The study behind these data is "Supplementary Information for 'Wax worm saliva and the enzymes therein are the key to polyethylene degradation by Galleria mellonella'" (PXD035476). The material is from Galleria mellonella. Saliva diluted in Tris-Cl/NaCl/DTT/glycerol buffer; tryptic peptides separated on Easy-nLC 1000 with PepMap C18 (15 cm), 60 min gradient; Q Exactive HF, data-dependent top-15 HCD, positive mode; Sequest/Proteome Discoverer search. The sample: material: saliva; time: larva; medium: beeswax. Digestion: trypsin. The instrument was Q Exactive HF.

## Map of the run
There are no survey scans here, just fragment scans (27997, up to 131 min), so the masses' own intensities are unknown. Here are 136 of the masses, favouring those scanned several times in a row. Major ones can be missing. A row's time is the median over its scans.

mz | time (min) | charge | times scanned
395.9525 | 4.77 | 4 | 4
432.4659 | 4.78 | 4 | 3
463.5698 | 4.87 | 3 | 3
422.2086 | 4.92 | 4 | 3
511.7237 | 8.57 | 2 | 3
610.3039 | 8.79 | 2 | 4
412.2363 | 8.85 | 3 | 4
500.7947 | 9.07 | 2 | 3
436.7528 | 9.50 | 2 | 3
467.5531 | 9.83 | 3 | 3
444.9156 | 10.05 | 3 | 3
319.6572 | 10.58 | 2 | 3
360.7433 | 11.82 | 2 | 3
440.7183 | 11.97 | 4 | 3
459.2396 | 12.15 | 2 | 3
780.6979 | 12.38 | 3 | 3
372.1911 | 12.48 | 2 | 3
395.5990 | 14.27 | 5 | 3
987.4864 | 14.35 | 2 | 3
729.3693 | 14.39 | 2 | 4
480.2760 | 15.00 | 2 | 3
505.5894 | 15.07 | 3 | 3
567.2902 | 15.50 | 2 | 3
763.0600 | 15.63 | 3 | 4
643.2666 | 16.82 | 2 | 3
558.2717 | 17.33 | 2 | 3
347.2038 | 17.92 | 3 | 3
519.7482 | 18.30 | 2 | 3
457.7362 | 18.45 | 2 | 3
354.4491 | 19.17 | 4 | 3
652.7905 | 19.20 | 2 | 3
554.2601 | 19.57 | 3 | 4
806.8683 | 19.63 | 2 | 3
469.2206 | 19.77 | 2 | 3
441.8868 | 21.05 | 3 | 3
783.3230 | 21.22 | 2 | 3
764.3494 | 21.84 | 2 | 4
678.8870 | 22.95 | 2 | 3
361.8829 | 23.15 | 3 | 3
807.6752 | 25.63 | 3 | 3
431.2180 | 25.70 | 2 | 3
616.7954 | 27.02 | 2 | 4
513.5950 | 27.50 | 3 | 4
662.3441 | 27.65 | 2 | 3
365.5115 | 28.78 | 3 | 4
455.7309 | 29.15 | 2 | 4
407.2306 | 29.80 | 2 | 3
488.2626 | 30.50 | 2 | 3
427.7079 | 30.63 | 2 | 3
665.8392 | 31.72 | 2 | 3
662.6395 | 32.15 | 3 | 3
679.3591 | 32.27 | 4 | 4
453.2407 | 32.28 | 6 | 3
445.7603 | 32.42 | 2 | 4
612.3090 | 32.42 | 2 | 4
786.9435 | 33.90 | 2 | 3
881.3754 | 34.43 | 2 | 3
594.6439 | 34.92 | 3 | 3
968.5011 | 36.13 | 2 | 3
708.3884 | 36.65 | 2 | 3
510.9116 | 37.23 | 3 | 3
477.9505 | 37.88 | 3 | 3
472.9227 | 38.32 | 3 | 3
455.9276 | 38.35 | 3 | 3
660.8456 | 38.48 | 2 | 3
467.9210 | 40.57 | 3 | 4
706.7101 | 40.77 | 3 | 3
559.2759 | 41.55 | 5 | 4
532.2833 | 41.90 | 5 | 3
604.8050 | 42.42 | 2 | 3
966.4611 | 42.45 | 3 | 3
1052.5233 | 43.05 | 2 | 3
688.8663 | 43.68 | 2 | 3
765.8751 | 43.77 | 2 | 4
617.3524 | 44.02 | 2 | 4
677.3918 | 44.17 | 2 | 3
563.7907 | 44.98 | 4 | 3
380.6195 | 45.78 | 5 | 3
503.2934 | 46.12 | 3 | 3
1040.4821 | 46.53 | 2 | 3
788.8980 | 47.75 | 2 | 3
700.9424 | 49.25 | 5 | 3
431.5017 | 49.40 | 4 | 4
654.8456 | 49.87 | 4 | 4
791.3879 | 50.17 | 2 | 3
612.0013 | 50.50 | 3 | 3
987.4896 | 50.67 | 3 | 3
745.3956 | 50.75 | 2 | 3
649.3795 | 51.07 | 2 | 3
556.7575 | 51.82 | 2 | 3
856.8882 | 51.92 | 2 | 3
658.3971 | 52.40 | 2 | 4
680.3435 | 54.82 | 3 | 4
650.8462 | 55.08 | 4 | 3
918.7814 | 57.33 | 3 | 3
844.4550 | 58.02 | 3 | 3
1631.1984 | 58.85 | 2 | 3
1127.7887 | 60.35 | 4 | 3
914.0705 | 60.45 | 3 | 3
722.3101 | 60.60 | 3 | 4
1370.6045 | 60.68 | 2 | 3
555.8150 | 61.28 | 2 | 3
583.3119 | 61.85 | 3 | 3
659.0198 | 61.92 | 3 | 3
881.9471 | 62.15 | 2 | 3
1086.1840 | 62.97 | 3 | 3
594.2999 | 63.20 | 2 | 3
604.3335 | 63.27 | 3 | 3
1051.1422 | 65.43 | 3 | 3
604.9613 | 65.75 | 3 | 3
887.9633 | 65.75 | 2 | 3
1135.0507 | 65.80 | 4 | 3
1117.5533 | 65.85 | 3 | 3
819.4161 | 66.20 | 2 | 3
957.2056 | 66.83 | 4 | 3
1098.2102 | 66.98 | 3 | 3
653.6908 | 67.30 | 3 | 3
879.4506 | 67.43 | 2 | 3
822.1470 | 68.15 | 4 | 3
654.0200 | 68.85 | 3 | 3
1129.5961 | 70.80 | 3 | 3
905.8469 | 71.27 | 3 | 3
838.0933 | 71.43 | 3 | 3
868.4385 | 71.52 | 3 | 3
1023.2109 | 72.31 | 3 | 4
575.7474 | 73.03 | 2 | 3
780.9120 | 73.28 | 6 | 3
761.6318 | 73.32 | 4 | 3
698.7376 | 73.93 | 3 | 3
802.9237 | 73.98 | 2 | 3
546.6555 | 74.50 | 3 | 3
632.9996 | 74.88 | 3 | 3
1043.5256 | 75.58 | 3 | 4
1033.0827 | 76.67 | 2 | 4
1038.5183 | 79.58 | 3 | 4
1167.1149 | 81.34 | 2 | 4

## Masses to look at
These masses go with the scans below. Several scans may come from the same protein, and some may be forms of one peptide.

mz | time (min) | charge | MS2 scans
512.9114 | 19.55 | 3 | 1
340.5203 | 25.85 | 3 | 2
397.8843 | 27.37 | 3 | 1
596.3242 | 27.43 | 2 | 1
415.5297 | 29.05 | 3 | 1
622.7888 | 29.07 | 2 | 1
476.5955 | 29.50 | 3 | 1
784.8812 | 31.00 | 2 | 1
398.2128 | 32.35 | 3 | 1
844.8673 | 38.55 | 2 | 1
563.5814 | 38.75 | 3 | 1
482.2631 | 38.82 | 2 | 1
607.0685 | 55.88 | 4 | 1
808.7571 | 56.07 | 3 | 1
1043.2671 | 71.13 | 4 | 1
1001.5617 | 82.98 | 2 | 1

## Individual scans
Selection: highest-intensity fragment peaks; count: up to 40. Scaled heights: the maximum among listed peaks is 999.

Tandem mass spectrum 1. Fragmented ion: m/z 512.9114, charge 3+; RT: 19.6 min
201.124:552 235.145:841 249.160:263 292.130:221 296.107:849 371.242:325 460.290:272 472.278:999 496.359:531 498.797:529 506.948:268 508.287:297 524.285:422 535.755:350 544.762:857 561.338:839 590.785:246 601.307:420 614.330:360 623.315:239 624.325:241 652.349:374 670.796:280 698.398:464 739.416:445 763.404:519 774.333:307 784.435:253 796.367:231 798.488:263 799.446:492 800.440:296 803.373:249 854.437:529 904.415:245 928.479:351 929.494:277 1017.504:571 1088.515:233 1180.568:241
Peak annotations:
m/z 460.290: y4
m/z 561.338: y5 +T
m/z 698.398: y6 +H
m/z 799.446: y7 +T
m/z 1088.515: y9 +C[Carbamidomethyl]E
m/z 544.762: y9^2
m/z 601.307: y10^2 +I
m/z 535.755: y9-H2O^2
Candidate peptides:
- N[Deamidated]GYIC[Carbamidomethyl]ETHTVVSR (fairly high, 90%)
From: Lipase 3-like (LOC113510451, A0A6J1W9E7)

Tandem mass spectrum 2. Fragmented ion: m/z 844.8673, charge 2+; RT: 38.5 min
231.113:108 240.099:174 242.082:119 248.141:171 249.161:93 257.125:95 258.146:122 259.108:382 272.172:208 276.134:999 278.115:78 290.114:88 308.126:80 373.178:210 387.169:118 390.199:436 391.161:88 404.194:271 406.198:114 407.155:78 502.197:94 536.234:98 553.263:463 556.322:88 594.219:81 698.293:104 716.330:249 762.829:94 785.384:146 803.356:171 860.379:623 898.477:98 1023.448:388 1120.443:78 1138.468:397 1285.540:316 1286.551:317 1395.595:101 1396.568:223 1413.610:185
Peak annotations:
m/z 390.199: y3 +NEK
m/z 553.263: y4 +Y
m/z 716.330: y5 +Y
m/z 803.356: y6 +S
m/z 860.379: y7 +G
m/z 1023.448: y8 +Y
m/z 1138.468: y9 +D
m/z 1285.540: y10 +F
m/z 1413.610: y11 +Q
m/z 276.134: b2 +FQ
m/z 404.194: b3 +Q
m/z 258.146: y2-H2O
m/z 373.178: y3-NH3
m/z 536.234: y4-NH3
m/z 1395.595: y11-H2O
m/z 698.293: y11-H2O^2
m/z 762.829: y12-NH3^2
m/z 259.108: b2-NH3
m/z 387.169: b3-NH3
m/z 1396.568: b11-NH3
m/z 248.141: a2
m/z 257.125: internal-QQ
m/z 278.115: internal-YN
m/z 290.114: internal-YGS-H2O
m/z 308.126: internal-YGS
m/z 391.161: internal-QFD
m/z 407.155: internal-YNE
m/z 1286.551: y10 M+1
Candidate peptides:
- FQQFDYGSYYNEK (high, 99%)
From: Lipase 3-like (LOC113510451, A0A6J1W9E7)

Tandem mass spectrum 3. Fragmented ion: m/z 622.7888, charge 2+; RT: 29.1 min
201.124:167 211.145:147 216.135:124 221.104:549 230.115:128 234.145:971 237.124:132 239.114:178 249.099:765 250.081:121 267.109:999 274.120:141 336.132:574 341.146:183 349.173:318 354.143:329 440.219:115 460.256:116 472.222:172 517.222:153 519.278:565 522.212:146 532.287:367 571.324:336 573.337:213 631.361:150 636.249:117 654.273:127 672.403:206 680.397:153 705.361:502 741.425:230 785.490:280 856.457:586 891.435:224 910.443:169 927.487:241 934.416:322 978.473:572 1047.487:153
Peak annotations:
m/z 234.145: y2 +SK
m/z 349.173: y3 +D
m/z 519.278: y5 +GI
m/z 705.361: y6 +W
m/z 891.435: y7 +W
m/z 978.473: y8 +S
m/z 267.109: b2 +EH
m/z 354.143: b3 +S
m/z 216.135: y2-H2O
m/z 249.099: b2-H2O
m/z 336.132: b3-H2O
m/z 522.212: b4-H2O
m/z 239.114: a2
m/z 274.120: internal-SW
m/z 472.222: internal-WGID
m/z 517.222: internal-SWWG
Candidate peptides:
- EHSWWGIDSK (high, 99%)
From: Lipase 3-like (LOC113510451, A0A6J1W9E7)

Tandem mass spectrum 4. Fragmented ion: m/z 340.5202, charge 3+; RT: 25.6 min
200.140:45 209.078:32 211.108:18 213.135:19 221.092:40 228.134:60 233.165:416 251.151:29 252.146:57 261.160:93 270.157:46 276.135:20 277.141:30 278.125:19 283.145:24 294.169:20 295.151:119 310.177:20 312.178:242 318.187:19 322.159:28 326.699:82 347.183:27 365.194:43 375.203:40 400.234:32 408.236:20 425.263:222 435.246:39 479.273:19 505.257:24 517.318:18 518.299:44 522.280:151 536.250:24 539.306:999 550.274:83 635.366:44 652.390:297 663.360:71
Peak annotations:
m/z 312.178: y2 +HR
m/z 425.263: y3 +I
m/z 213.135: y3^2
m/z 539.306: y4 +N
m/z 270.157: y4^2
m/z 652.390: y5 +L
m/z 326.699: y5^2
m/z 400.234: y6^2 +F
m/z 221.092: b2 +GY
m/z 294.169: y2-H2O
m/z 295.151: y2-NH3
m/z 408.236: y3-NH3
m/z 522.280: y4-NH3
m/z 635.366: y5-NH3
m/z 318.187: y5-NH3^2
m/z 200.140: internal-LN-CO
m/z 228.134: internal-LN
m/z 233.165: internal-FL-CO
m/z 251.151: internal-IH
m/z 261.160: internal-FL
m/z 365.194: internal-NIH
m/z 375.203: internal-FLN
Candidate peptides:
- GYFLNIHR (high, 99%)
From: Lipase 3-like (LOC113510451, A0A6J1W9E7)

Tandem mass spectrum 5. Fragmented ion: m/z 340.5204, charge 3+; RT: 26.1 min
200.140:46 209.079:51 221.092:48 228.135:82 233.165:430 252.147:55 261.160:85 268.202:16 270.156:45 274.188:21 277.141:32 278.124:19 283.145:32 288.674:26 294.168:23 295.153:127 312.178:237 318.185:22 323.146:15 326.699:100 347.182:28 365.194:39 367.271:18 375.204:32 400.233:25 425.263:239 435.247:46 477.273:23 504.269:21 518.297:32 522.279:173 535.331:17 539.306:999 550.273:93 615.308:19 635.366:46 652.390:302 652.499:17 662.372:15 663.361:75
The same precursor as scan 4. The peaks in common include scan 4's b2, y2, y3, y4, y4^2, y5, y5^2 and y6^2.
Peak annotations:
m/z 312.178: y2 +HR
m/z 425.263: y3 +I
m/z 539.306: y4 +N
m/z 270.156: y4^2
m/z 652.390: y5 +L
m/z 326.699: y5^2
m/z 400.233: y6^2 +F
m/z 221.092: b2 +GY
m/z 294.168: y2-H2O
m/z 295.153: y2-NH3
m/z 522.279: y4-NH3
m/z 635.366: y5-NH3
m/z 318.185: y5-NH3^2
m/z 200.140: internal-LN-CO
m/z 228.135: internal-LN
m/z 233.165: internal-FL-CO
m/z 261.160: internal-FL
m/z 365.194: internal-NIH
m/z 375.204: internal-FLN
Candidate peptides:
- GYFLNIHR (high, 99%)
From: Lipase 3-like (LOC113510451, A0A6J1W9E7)

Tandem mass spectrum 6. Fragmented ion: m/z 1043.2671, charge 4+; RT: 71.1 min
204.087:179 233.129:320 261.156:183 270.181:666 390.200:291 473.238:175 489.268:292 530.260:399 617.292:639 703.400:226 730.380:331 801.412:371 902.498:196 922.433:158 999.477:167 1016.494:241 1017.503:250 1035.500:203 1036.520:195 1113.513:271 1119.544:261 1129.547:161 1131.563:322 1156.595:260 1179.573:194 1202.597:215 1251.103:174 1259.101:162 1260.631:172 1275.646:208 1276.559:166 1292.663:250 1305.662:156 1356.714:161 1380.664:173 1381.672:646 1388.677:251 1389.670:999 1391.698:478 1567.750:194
Peak annotations:
m/z 390.200: y3 +NEK
m/z 489.268: y4 +V
m/z 703.400: y6 +TL
m/z 902.498: y8 +AQ
m/z 1017.503: y9 +D
m/z 1131.563: y10 +N
m/z 1202.597: y11 +A
m/z 1388.677: y12 +W
m/z 1259.101: y21^2
m/z 1016.494: b9
m/z 1179.573: b10 +Y
m/z 1292.663: b11 +L
m/z 1391.698: b12 +V
m/z 1380.664: y23-NH3^2
m/z 999.477: b9-NH3
m/z 1275.646: b11-NH3
m/z 1129.547: b19-H2O^2
m/z 1381.672: b23-H2O^2
m/z 1567.750: b26-NH3^2
m/z 1389.670: y12 M+1
Candidate peptides:
- EKLPSTTQMYLVPYPEFNHIDYIWANDAQTLVNEK via the M+2 peak (low, 60%)
- EKLPSTTQMYLVPYPEFN[Deamidated]HIDYIWANDAQTLVNEK via the M+1 peak (very low, 25%)
A deamidated peptide is hard to tell from a heavier isotope of the unmodified one.
From: Lipase 3-like (LOC113510451, A0A6J1W9E7)

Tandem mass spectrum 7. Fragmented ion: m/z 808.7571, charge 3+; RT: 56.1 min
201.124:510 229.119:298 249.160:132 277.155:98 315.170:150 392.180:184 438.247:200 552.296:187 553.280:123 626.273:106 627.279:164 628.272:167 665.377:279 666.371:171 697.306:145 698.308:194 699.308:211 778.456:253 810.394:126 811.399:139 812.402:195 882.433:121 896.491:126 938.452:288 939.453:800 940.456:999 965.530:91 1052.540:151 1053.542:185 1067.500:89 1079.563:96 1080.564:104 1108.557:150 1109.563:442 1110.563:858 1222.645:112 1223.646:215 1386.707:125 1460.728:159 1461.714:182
Peak annotations:
m/z 438.247: y4
m/z 552.296: y5 +N
m/z 665.377: y6 +I
m/z 778.456: y7 +I
m/z 1079.563: y9 +DW
m/z 201.124: b2 +TV
m/z 896.491: b8
m/z 1460.728: b14
m/z 812.402: y15-H2O^2
m/z 1080.564: y9 M+1
Candidate peptides:
- TVFLQHGIFGSSADWIINGPHK (fairly high, 90%)
From: Lipase 3-like (LOC113510451, A0A6J1W9E7)

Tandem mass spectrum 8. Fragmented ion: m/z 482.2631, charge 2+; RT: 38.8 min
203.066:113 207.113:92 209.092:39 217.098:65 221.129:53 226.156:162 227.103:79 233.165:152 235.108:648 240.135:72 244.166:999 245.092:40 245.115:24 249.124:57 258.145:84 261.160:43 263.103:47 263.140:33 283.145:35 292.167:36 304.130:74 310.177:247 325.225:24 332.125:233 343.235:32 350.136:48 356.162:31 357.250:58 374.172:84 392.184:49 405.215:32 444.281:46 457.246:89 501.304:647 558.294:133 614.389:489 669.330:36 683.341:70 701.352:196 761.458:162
Peak annotations:
m/z 244.166: y2 +PK
m/z 357.250: y3 +L
m/z 444.281: y4 +S
m/z 501.304: y5 +G
m/z 614.389: y6 +L
m/z 761.458: y7 +F
m/z 203.066: b2 +DS
m/z 350.136: b3 +F
m/z 226.156: y2-H2O
m/z 332.125: b3-H2O
m/z 207.113: internal-SF-CO
m/z 217.098: internal-SF-H2O
m/z 233.165: internal-FL-CO
m/z 235.108: internal-SF
m/z 240.135: internal-LGS-H2O
m/z 258.145: internal-LGS
m/z 261.160: internal-FL
m/z 405.215: internal-SFLG
Candidate peptides:
- DSFLGSLPK (high, 99%)
From: Lipase 3-like (LOC113510451, A0A6J1W9E7)

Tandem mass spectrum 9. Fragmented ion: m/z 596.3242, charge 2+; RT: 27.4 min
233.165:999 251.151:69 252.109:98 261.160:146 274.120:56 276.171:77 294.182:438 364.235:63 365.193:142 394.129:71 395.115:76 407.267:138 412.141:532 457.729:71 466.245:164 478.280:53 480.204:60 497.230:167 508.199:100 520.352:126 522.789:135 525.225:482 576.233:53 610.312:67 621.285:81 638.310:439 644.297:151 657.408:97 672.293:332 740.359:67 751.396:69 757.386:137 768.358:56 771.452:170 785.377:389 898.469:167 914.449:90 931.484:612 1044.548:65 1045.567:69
Peak annotations:
m/z 294.182: y2 +FK
m/z 407.267: y3 +I
m/z 520.352: y4 +I
m/z 657.408: y5 +H
m/z 771.452: y6 +N
m/z 931.484: y7 +C[Carbamidomethyl]
m/z 466.245: y7^2
m/z 522.789: y8^2 +I
m/z 261.160: b2 +FI
m/z 672.293: b5 +C[Carbamidomethyl]NH
m/z 785.377: b6 +I
m/z 898.469: b7 +I
m/z 276.171: y2-H2O
m/z 914.449: y7-NH3
m/z 457.729: y7-NH3^2
m/z 768.358: b6-NH3
m/z 233.165: a2
m/z 644.297: a5
m/z 757.386: a6
m/z 251.151: internal-HI
m/z 252.109: internal-NH
m/z 364.235: internal-HII
m/z 365.193: internal-NHI
m/z 412.141: internal-C[Carbamidomethyl]NH
m/z 478.280: internal-NHII
m/z 525.225: internal-IC[Carbamidomethyl]NH
Candidate peptides:
- FIC[Carbamidomethyl]NHIIFK (high, 99%)
From: Lipase 3-like (LOC113510451, A0A6J1W9E7)

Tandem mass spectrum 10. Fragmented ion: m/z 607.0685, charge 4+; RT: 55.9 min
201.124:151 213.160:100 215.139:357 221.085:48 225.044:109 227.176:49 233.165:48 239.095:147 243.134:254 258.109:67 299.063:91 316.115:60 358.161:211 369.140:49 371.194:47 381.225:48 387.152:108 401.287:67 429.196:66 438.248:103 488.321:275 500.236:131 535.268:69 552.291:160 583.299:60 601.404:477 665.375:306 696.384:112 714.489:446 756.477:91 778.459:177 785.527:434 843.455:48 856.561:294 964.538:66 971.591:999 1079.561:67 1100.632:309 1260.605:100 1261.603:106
Peak annotations:
m/z 381.225: y3 +PHK
m/z 438.248: y4 +G
m/z 552.291: y5 +N
m/z 665.375: y6 +I
m/z 778.459: y7 +I
m/z 964.538: y8 +W
m/z 1079.561: y9 +D
m/z 201.124: b2 +TV
m/z 535.268: y5-NH3
Candidate peptides:
- TVFLQHGIFGSSADWIINGPHK via the M+1 peak (fairly high, 90%)
From: Lipase 3-like (LOC113510451, A0A6J1W9E7)

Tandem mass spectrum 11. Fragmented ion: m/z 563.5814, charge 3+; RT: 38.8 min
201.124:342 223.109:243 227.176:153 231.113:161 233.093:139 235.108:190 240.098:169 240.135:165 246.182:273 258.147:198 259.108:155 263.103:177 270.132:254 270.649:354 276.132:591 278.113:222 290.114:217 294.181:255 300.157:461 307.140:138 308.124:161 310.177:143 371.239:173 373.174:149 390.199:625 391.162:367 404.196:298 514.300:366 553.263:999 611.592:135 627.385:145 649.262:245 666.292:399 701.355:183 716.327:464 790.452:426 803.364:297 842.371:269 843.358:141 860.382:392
Same neutral mass as scan 2, in a different charge state and at about the same time. Shared peaks include that scan's b2, b3, y3, y4, y5, y6 and y7.
Peak annotations:
m/z 390.199: y3 +NEK
m/z 553.263: y4 +Y
m/z 716.327: y5 +Y
m/z 803.364: y6 +S
m/z 860.382: y7 +G
m/z 276.132: b2 +FQ
m/z 404.196: b3 +Q
m/z 666.292: b5 +FD
m/z 258.147: y2-H2O
m/z 373.174: y3-NH3
m/z 842.371: y7-H2O
m/z 843.358: y7-NH3
m/z 259.108: b2-NH3
m/z 649.262: b5-NH3
m/z 235.108: internal-FD-CO
m/z 263.103: internal-FD
m/z 278.113: internal-YN
m/z 290.114: internal-YGS-H2O
m/z 308.124: internal-YGS
m/z 391.162: internal-QFD
Candidate peptides:
- FQQFDYGSYYNEK (high, 99%)
From: Lipase 3-like (LOC113510451, A0A6J1W9E7)

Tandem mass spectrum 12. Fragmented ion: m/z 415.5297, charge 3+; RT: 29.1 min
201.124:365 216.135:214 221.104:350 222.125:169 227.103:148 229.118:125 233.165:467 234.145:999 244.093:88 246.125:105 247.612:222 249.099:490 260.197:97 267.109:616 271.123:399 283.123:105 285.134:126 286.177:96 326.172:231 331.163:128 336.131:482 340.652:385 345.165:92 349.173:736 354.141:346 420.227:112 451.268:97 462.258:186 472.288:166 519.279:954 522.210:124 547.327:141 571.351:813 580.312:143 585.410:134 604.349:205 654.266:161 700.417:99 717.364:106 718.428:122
Same neutral mass as scan 3, at another charge and at about the same time. The peaks in common include that scan's b2, b3, y2, y3 and y5.
Peak annotations:
m/z 234.145: y2 +SK
m/z 349.173: y3 +D
m/z 462.258: y4 +I
m/z 519.279: y5 +G
m/z 267.109: b2 +EH
m/z 354.141: b3 +S
m/z 216.135: y2-H2O
m/z 331.163: y3-H2O
m/z 249.099: b2-H2O
m/z 336.131: b3-H2O
m/z 522.210: b4-H2O
m/z 201.124: internal-ID-CO
m/z 229.118: internal-ID
Candidate peptides:
- EHSWWGIDSK (high, 99%)
From: Lipase 3-like (LOC113510451, A0A6J1W9E7)

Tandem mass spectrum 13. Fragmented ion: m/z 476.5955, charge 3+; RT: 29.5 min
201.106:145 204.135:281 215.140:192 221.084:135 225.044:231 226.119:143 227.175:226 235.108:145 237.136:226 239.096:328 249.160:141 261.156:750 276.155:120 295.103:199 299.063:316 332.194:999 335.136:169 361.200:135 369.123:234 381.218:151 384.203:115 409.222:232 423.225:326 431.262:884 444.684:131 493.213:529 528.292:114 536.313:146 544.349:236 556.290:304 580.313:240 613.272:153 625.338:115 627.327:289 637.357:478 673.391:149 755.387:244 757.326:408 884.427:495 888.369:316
Peak annotations:
m/z 204.135: y2 +GK
m/z 261.156: y3 +G
m/z 332.194: y4 +A
m/z 431.262: y5 +V
m/z 544.349: y6 +I
m/z 673.391: y7 +E
m/z 409.222: b4
m/z 556.290: b5 +F
m/z 627.327: b6 +A
m/z 755.387: b7 +Q
m/z 884.427: b8 +E
m/z 528.292: a5
m/z 237.136: internal-VH
m/z 384.203: internal-VHF
Candidate peptides:
- TAVHFAQEIVAGGK (high, 99%)
From: Lipase 3-like (LOC113510451, A0A6J1W9E7)

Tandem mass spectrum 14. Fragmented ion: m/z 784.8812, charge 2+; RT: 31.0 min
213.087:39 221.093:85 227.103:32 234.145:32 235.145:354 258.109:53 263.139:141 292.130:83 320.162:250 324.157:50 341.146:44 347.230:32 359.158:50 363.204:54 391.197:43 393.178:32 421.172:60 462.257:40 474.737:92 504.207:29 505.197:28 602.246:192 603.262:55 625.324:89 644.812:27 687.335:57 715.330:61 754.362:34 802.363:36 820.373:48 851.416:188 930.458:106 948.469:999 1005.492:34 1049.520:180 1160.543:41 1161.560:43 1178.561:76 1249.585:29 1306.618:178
Peak annotations:
m/z 234.145: y2 +SK
m/z 347.230: y3 +L
m/z 462.257: y4 +D
m/z 625.324: y5 +Y
m/z 754.362: y6 +E
m/z 851.416: y7 +P
m/z 948.469: y8 +P
m/z 474.737: y8^2
m/z 1049.520: y9 +T
m/z 1178.561: y10 +E
m/z 1306.618: y12 +GA
m/z 263.139: b2 +VY
m/z 320.162: b3 +G
m/z 391.197: b4 +A
m/z 930.458: y8-H2O
m/z 1160.543: y10-H2O
m/z 644.812: y12-H2O^2
m/z 235.145: a2
m/z 363.204: a4
m/z 221.093: internal-YG
m/z 227.103: internal-PE
m/z 258.109: internal-GAE
m/z 292.130: internal-YGA
m/z 324.157: internal-PPE
m/z 359.158: internal-GAET
m/z 421.172: internal-YGAE
m/z 505.197: internal-PEYD
m/z 602.246: internal-PPEYD
m/z 715.330: internal-PPEYDL
Candidate peptides:
- VYGAETPPEYDLSK (high, 99%)
From: Lipase 3-like (LOC113510451, A0A6J1W9E7)

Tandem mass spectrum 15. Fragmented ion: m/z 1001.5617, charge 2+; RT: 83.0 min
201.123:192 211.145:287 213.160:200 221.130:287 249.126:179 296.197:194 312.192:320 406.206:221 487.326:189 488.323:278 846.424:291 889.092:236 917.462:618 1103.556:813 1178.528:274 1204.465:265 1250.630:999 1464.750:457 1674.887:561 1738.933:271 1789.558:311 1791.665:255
Peak annotations:
m/z 488.323: y4
m/z 846.424: y7 +END
m/z 917.462: y8 +A
m/z 1103.556: y9 +W
m/z 1250.630: y10 +F
m/z 1464.750: y12 +TL
m/z 1674.887: y14 +PI
m/z 201.123: internal-LS
m/z 211.145: internal-LP
m/z 312.192: internal-TLP
Candidate peptides:
- ITLPITLFWAENDLLSR (fairly high, 90%)
From: Lipase 3-like (LOC113510451, A0A6J1W9E7)

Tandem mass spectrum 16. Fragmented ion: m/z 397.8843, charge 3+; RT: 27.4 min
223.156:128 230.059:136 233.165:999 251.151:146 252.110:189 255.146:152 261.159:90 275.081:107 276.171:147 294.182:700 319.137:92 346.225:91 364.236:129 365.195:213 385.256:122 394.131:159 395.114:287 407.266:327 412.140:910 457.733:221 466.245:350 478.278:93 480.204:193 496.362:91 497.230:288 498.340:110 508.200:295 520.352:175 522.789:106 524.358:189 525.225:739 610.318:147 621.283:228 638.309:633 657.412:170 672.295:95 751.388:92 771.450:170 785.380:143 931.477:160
Same neutral mass as scan 9, in a different charge state and at about the same time. Recurring here: that scan's y2, y3, y4, y5, y6, y7, y7^2 and y8^2.
Peak annotations:
m/z 294.182: y2 +FK
m/z 407.266: y3 +I
m/z 520.352: y4 +I
m/z 657.412: y5 +H
m/z 771.450: y6 +N
m/z 931.477: y7 +C[Carbamidomethyl]
m/z 466.245: y7^2
m/z 522.789: y8^2 +I
m/z 261.159: b2 +FI
m/z 672.295: b5 +C[Carbamidomethyl]NH
m/z 785.380: b6 +I
m/z 276.171: y2-H2O
m/z 457.733: y7-NH3^2
m/z 233.165: a2
m/z 364.236: internal-HII
m/z 365.195: internal-NHI
m/z 412.140: internal-C[Carbamidomethyl]NH
m/z 478.278: internal-NHII
m/z 525.225: internal-IC[Carbamidomethyl]NH
Candidate peptides:
- FIC[Carbamidomethyl]NHIIFK (high, 99%)
From: Lipase 3-like (LOC113510451, A0A6J1W9E7)

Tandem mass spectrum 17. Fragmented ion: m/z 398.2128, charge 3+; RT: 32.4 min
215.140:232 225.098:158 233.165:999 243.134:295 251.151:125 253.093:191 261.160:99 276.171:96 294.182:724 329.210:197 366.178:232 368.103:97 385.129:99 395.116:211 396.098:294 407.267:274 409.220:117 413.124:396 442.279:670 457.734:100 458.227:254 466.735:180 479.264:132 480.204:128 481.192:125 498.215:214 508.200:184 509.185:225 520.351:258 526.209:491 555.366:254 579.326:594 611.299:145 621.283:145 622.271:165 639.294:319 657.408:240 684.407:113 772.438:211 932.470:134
Relative to scan 9, this peptide measures about 0.98 Da heavier. Shared peaks include that scan's b2, y2, y3, y4 and y5. Moved by the same mass, divided by the ion's charge: scan 9's y6 to 772.438, y7 to 932.470, y7^2 to 466.735.
Peak annotations:
m/z 294.182: y2 +FK
m/z 407.267: y3 +I
m/z 520.351: y4 +I
m/z 657.408: y5 +H
m/z 329.210: y5^2
m/z 772.438: y6 +N[Deamidated]
m/z 932.470: y7 +C[Carbamidomethyl]
m/z 466.735: y7^2
m/z 261.160: b2 +FI
m/z 276.171: y2-H2O
m/z 458.227: y7-NH3^2
m/z 233.165: a2
m/z 366.178: internal-N[Deamidated]HI
m/z 413.124: internal-C[Carbamidomethyl]N[Deamidated]H
m/z 479.264: internal-N[Deamidated]HII
m/z 526.209: internal-IC[Carbamidomethyl]N[Deamidated]H
Candidate peptides:
- FIC[Carbamidomethyl]N[Deamidated]HIIFK (high, 99%)
From: Lipase 3-like (LOC113510451, A0A6J1W9E7)

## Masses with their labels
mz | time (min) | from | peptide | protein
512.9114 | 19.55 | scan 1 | N[Deamidated]GYIC[Carbamidomethyl]ETHTVVSR | Lipase 3-like (A0A6J1W9E7)
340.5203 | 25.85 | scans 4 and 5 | GYFLNIHR | Lipase 3-like (A0A6J1W9E7)
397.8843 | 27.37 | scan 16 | FIC[Carbamidomethyl]NHIIFK | Lipase 3-like (A0A6J1W9E7)
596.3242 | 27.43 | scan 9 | FIC[Carbamidomethyl]NHIIFK | Lipase 3-like (A0A6J1W9E7)
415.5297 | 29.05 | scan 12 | EHSWWGIDSK | Lipase 3-like (A0A6J1W9E7)
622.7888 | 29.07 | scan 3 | EHSWWGIDSK | Lipase 3-like (A0A6J1W9E7)
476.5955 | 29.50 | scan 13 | TAVHFAQEIVAGGK | Lipase 3-like (A0A6J1W9E7)
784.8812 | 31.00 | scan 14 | VYGAETPPEYDLSK | Lipase 3-like (A0A6J1W9E7)
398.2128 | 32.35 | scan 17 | FIC[Carbamidomethyl]N[Deamidated]HIIFK | Lipase 3-like (A0A6J1W9E7)
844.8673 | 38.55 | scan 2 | FQQFDYGSYYNEK | Lipase 3-like (A0A6J1W9E7)
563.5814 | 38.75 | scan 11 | FQQFDYGSYYNEK | Lipase 3-like (A0A6J1W9E7)
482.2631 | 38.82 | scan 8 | DSFLGSLPK | Lipase 3-like (A0A6J1W9E7)
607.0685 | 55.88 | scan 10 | TVFLQHGIFGSSADWIINGPHK via the M+1 peak | Lipase 3-like (A0A6J1W9E7)
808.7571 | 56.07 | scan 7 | TVFLQHGIFGSSADWIINGPHK | Lipase 3-like (A0A6J1W9E7)
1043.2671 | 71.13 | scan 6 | EKLPSTTQMYLVPYPEFNHIDYIWANDAQTLVNEK via the M+2 peak (uncertain) | Lipase 3-like (A0A6J1W9E7)
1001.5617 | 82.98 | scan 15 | ITLPITLFWAENDLLSR | Lipase 3-like (A0A6J1W9E7)

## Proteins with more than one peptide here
- Scans 1, 2, 3, 4, 5, 6, 7, 8, 9, 10, 11, 12, 13, 14, 15, 16 and 17: 11 peptides of Lipase 3-like (LOC113510451, A0A6J1W9E7). These scans cover residues 128-148, 162-183, 209-218, 321-329, 339-347, 376-433 and 442-476 of its 498 residues.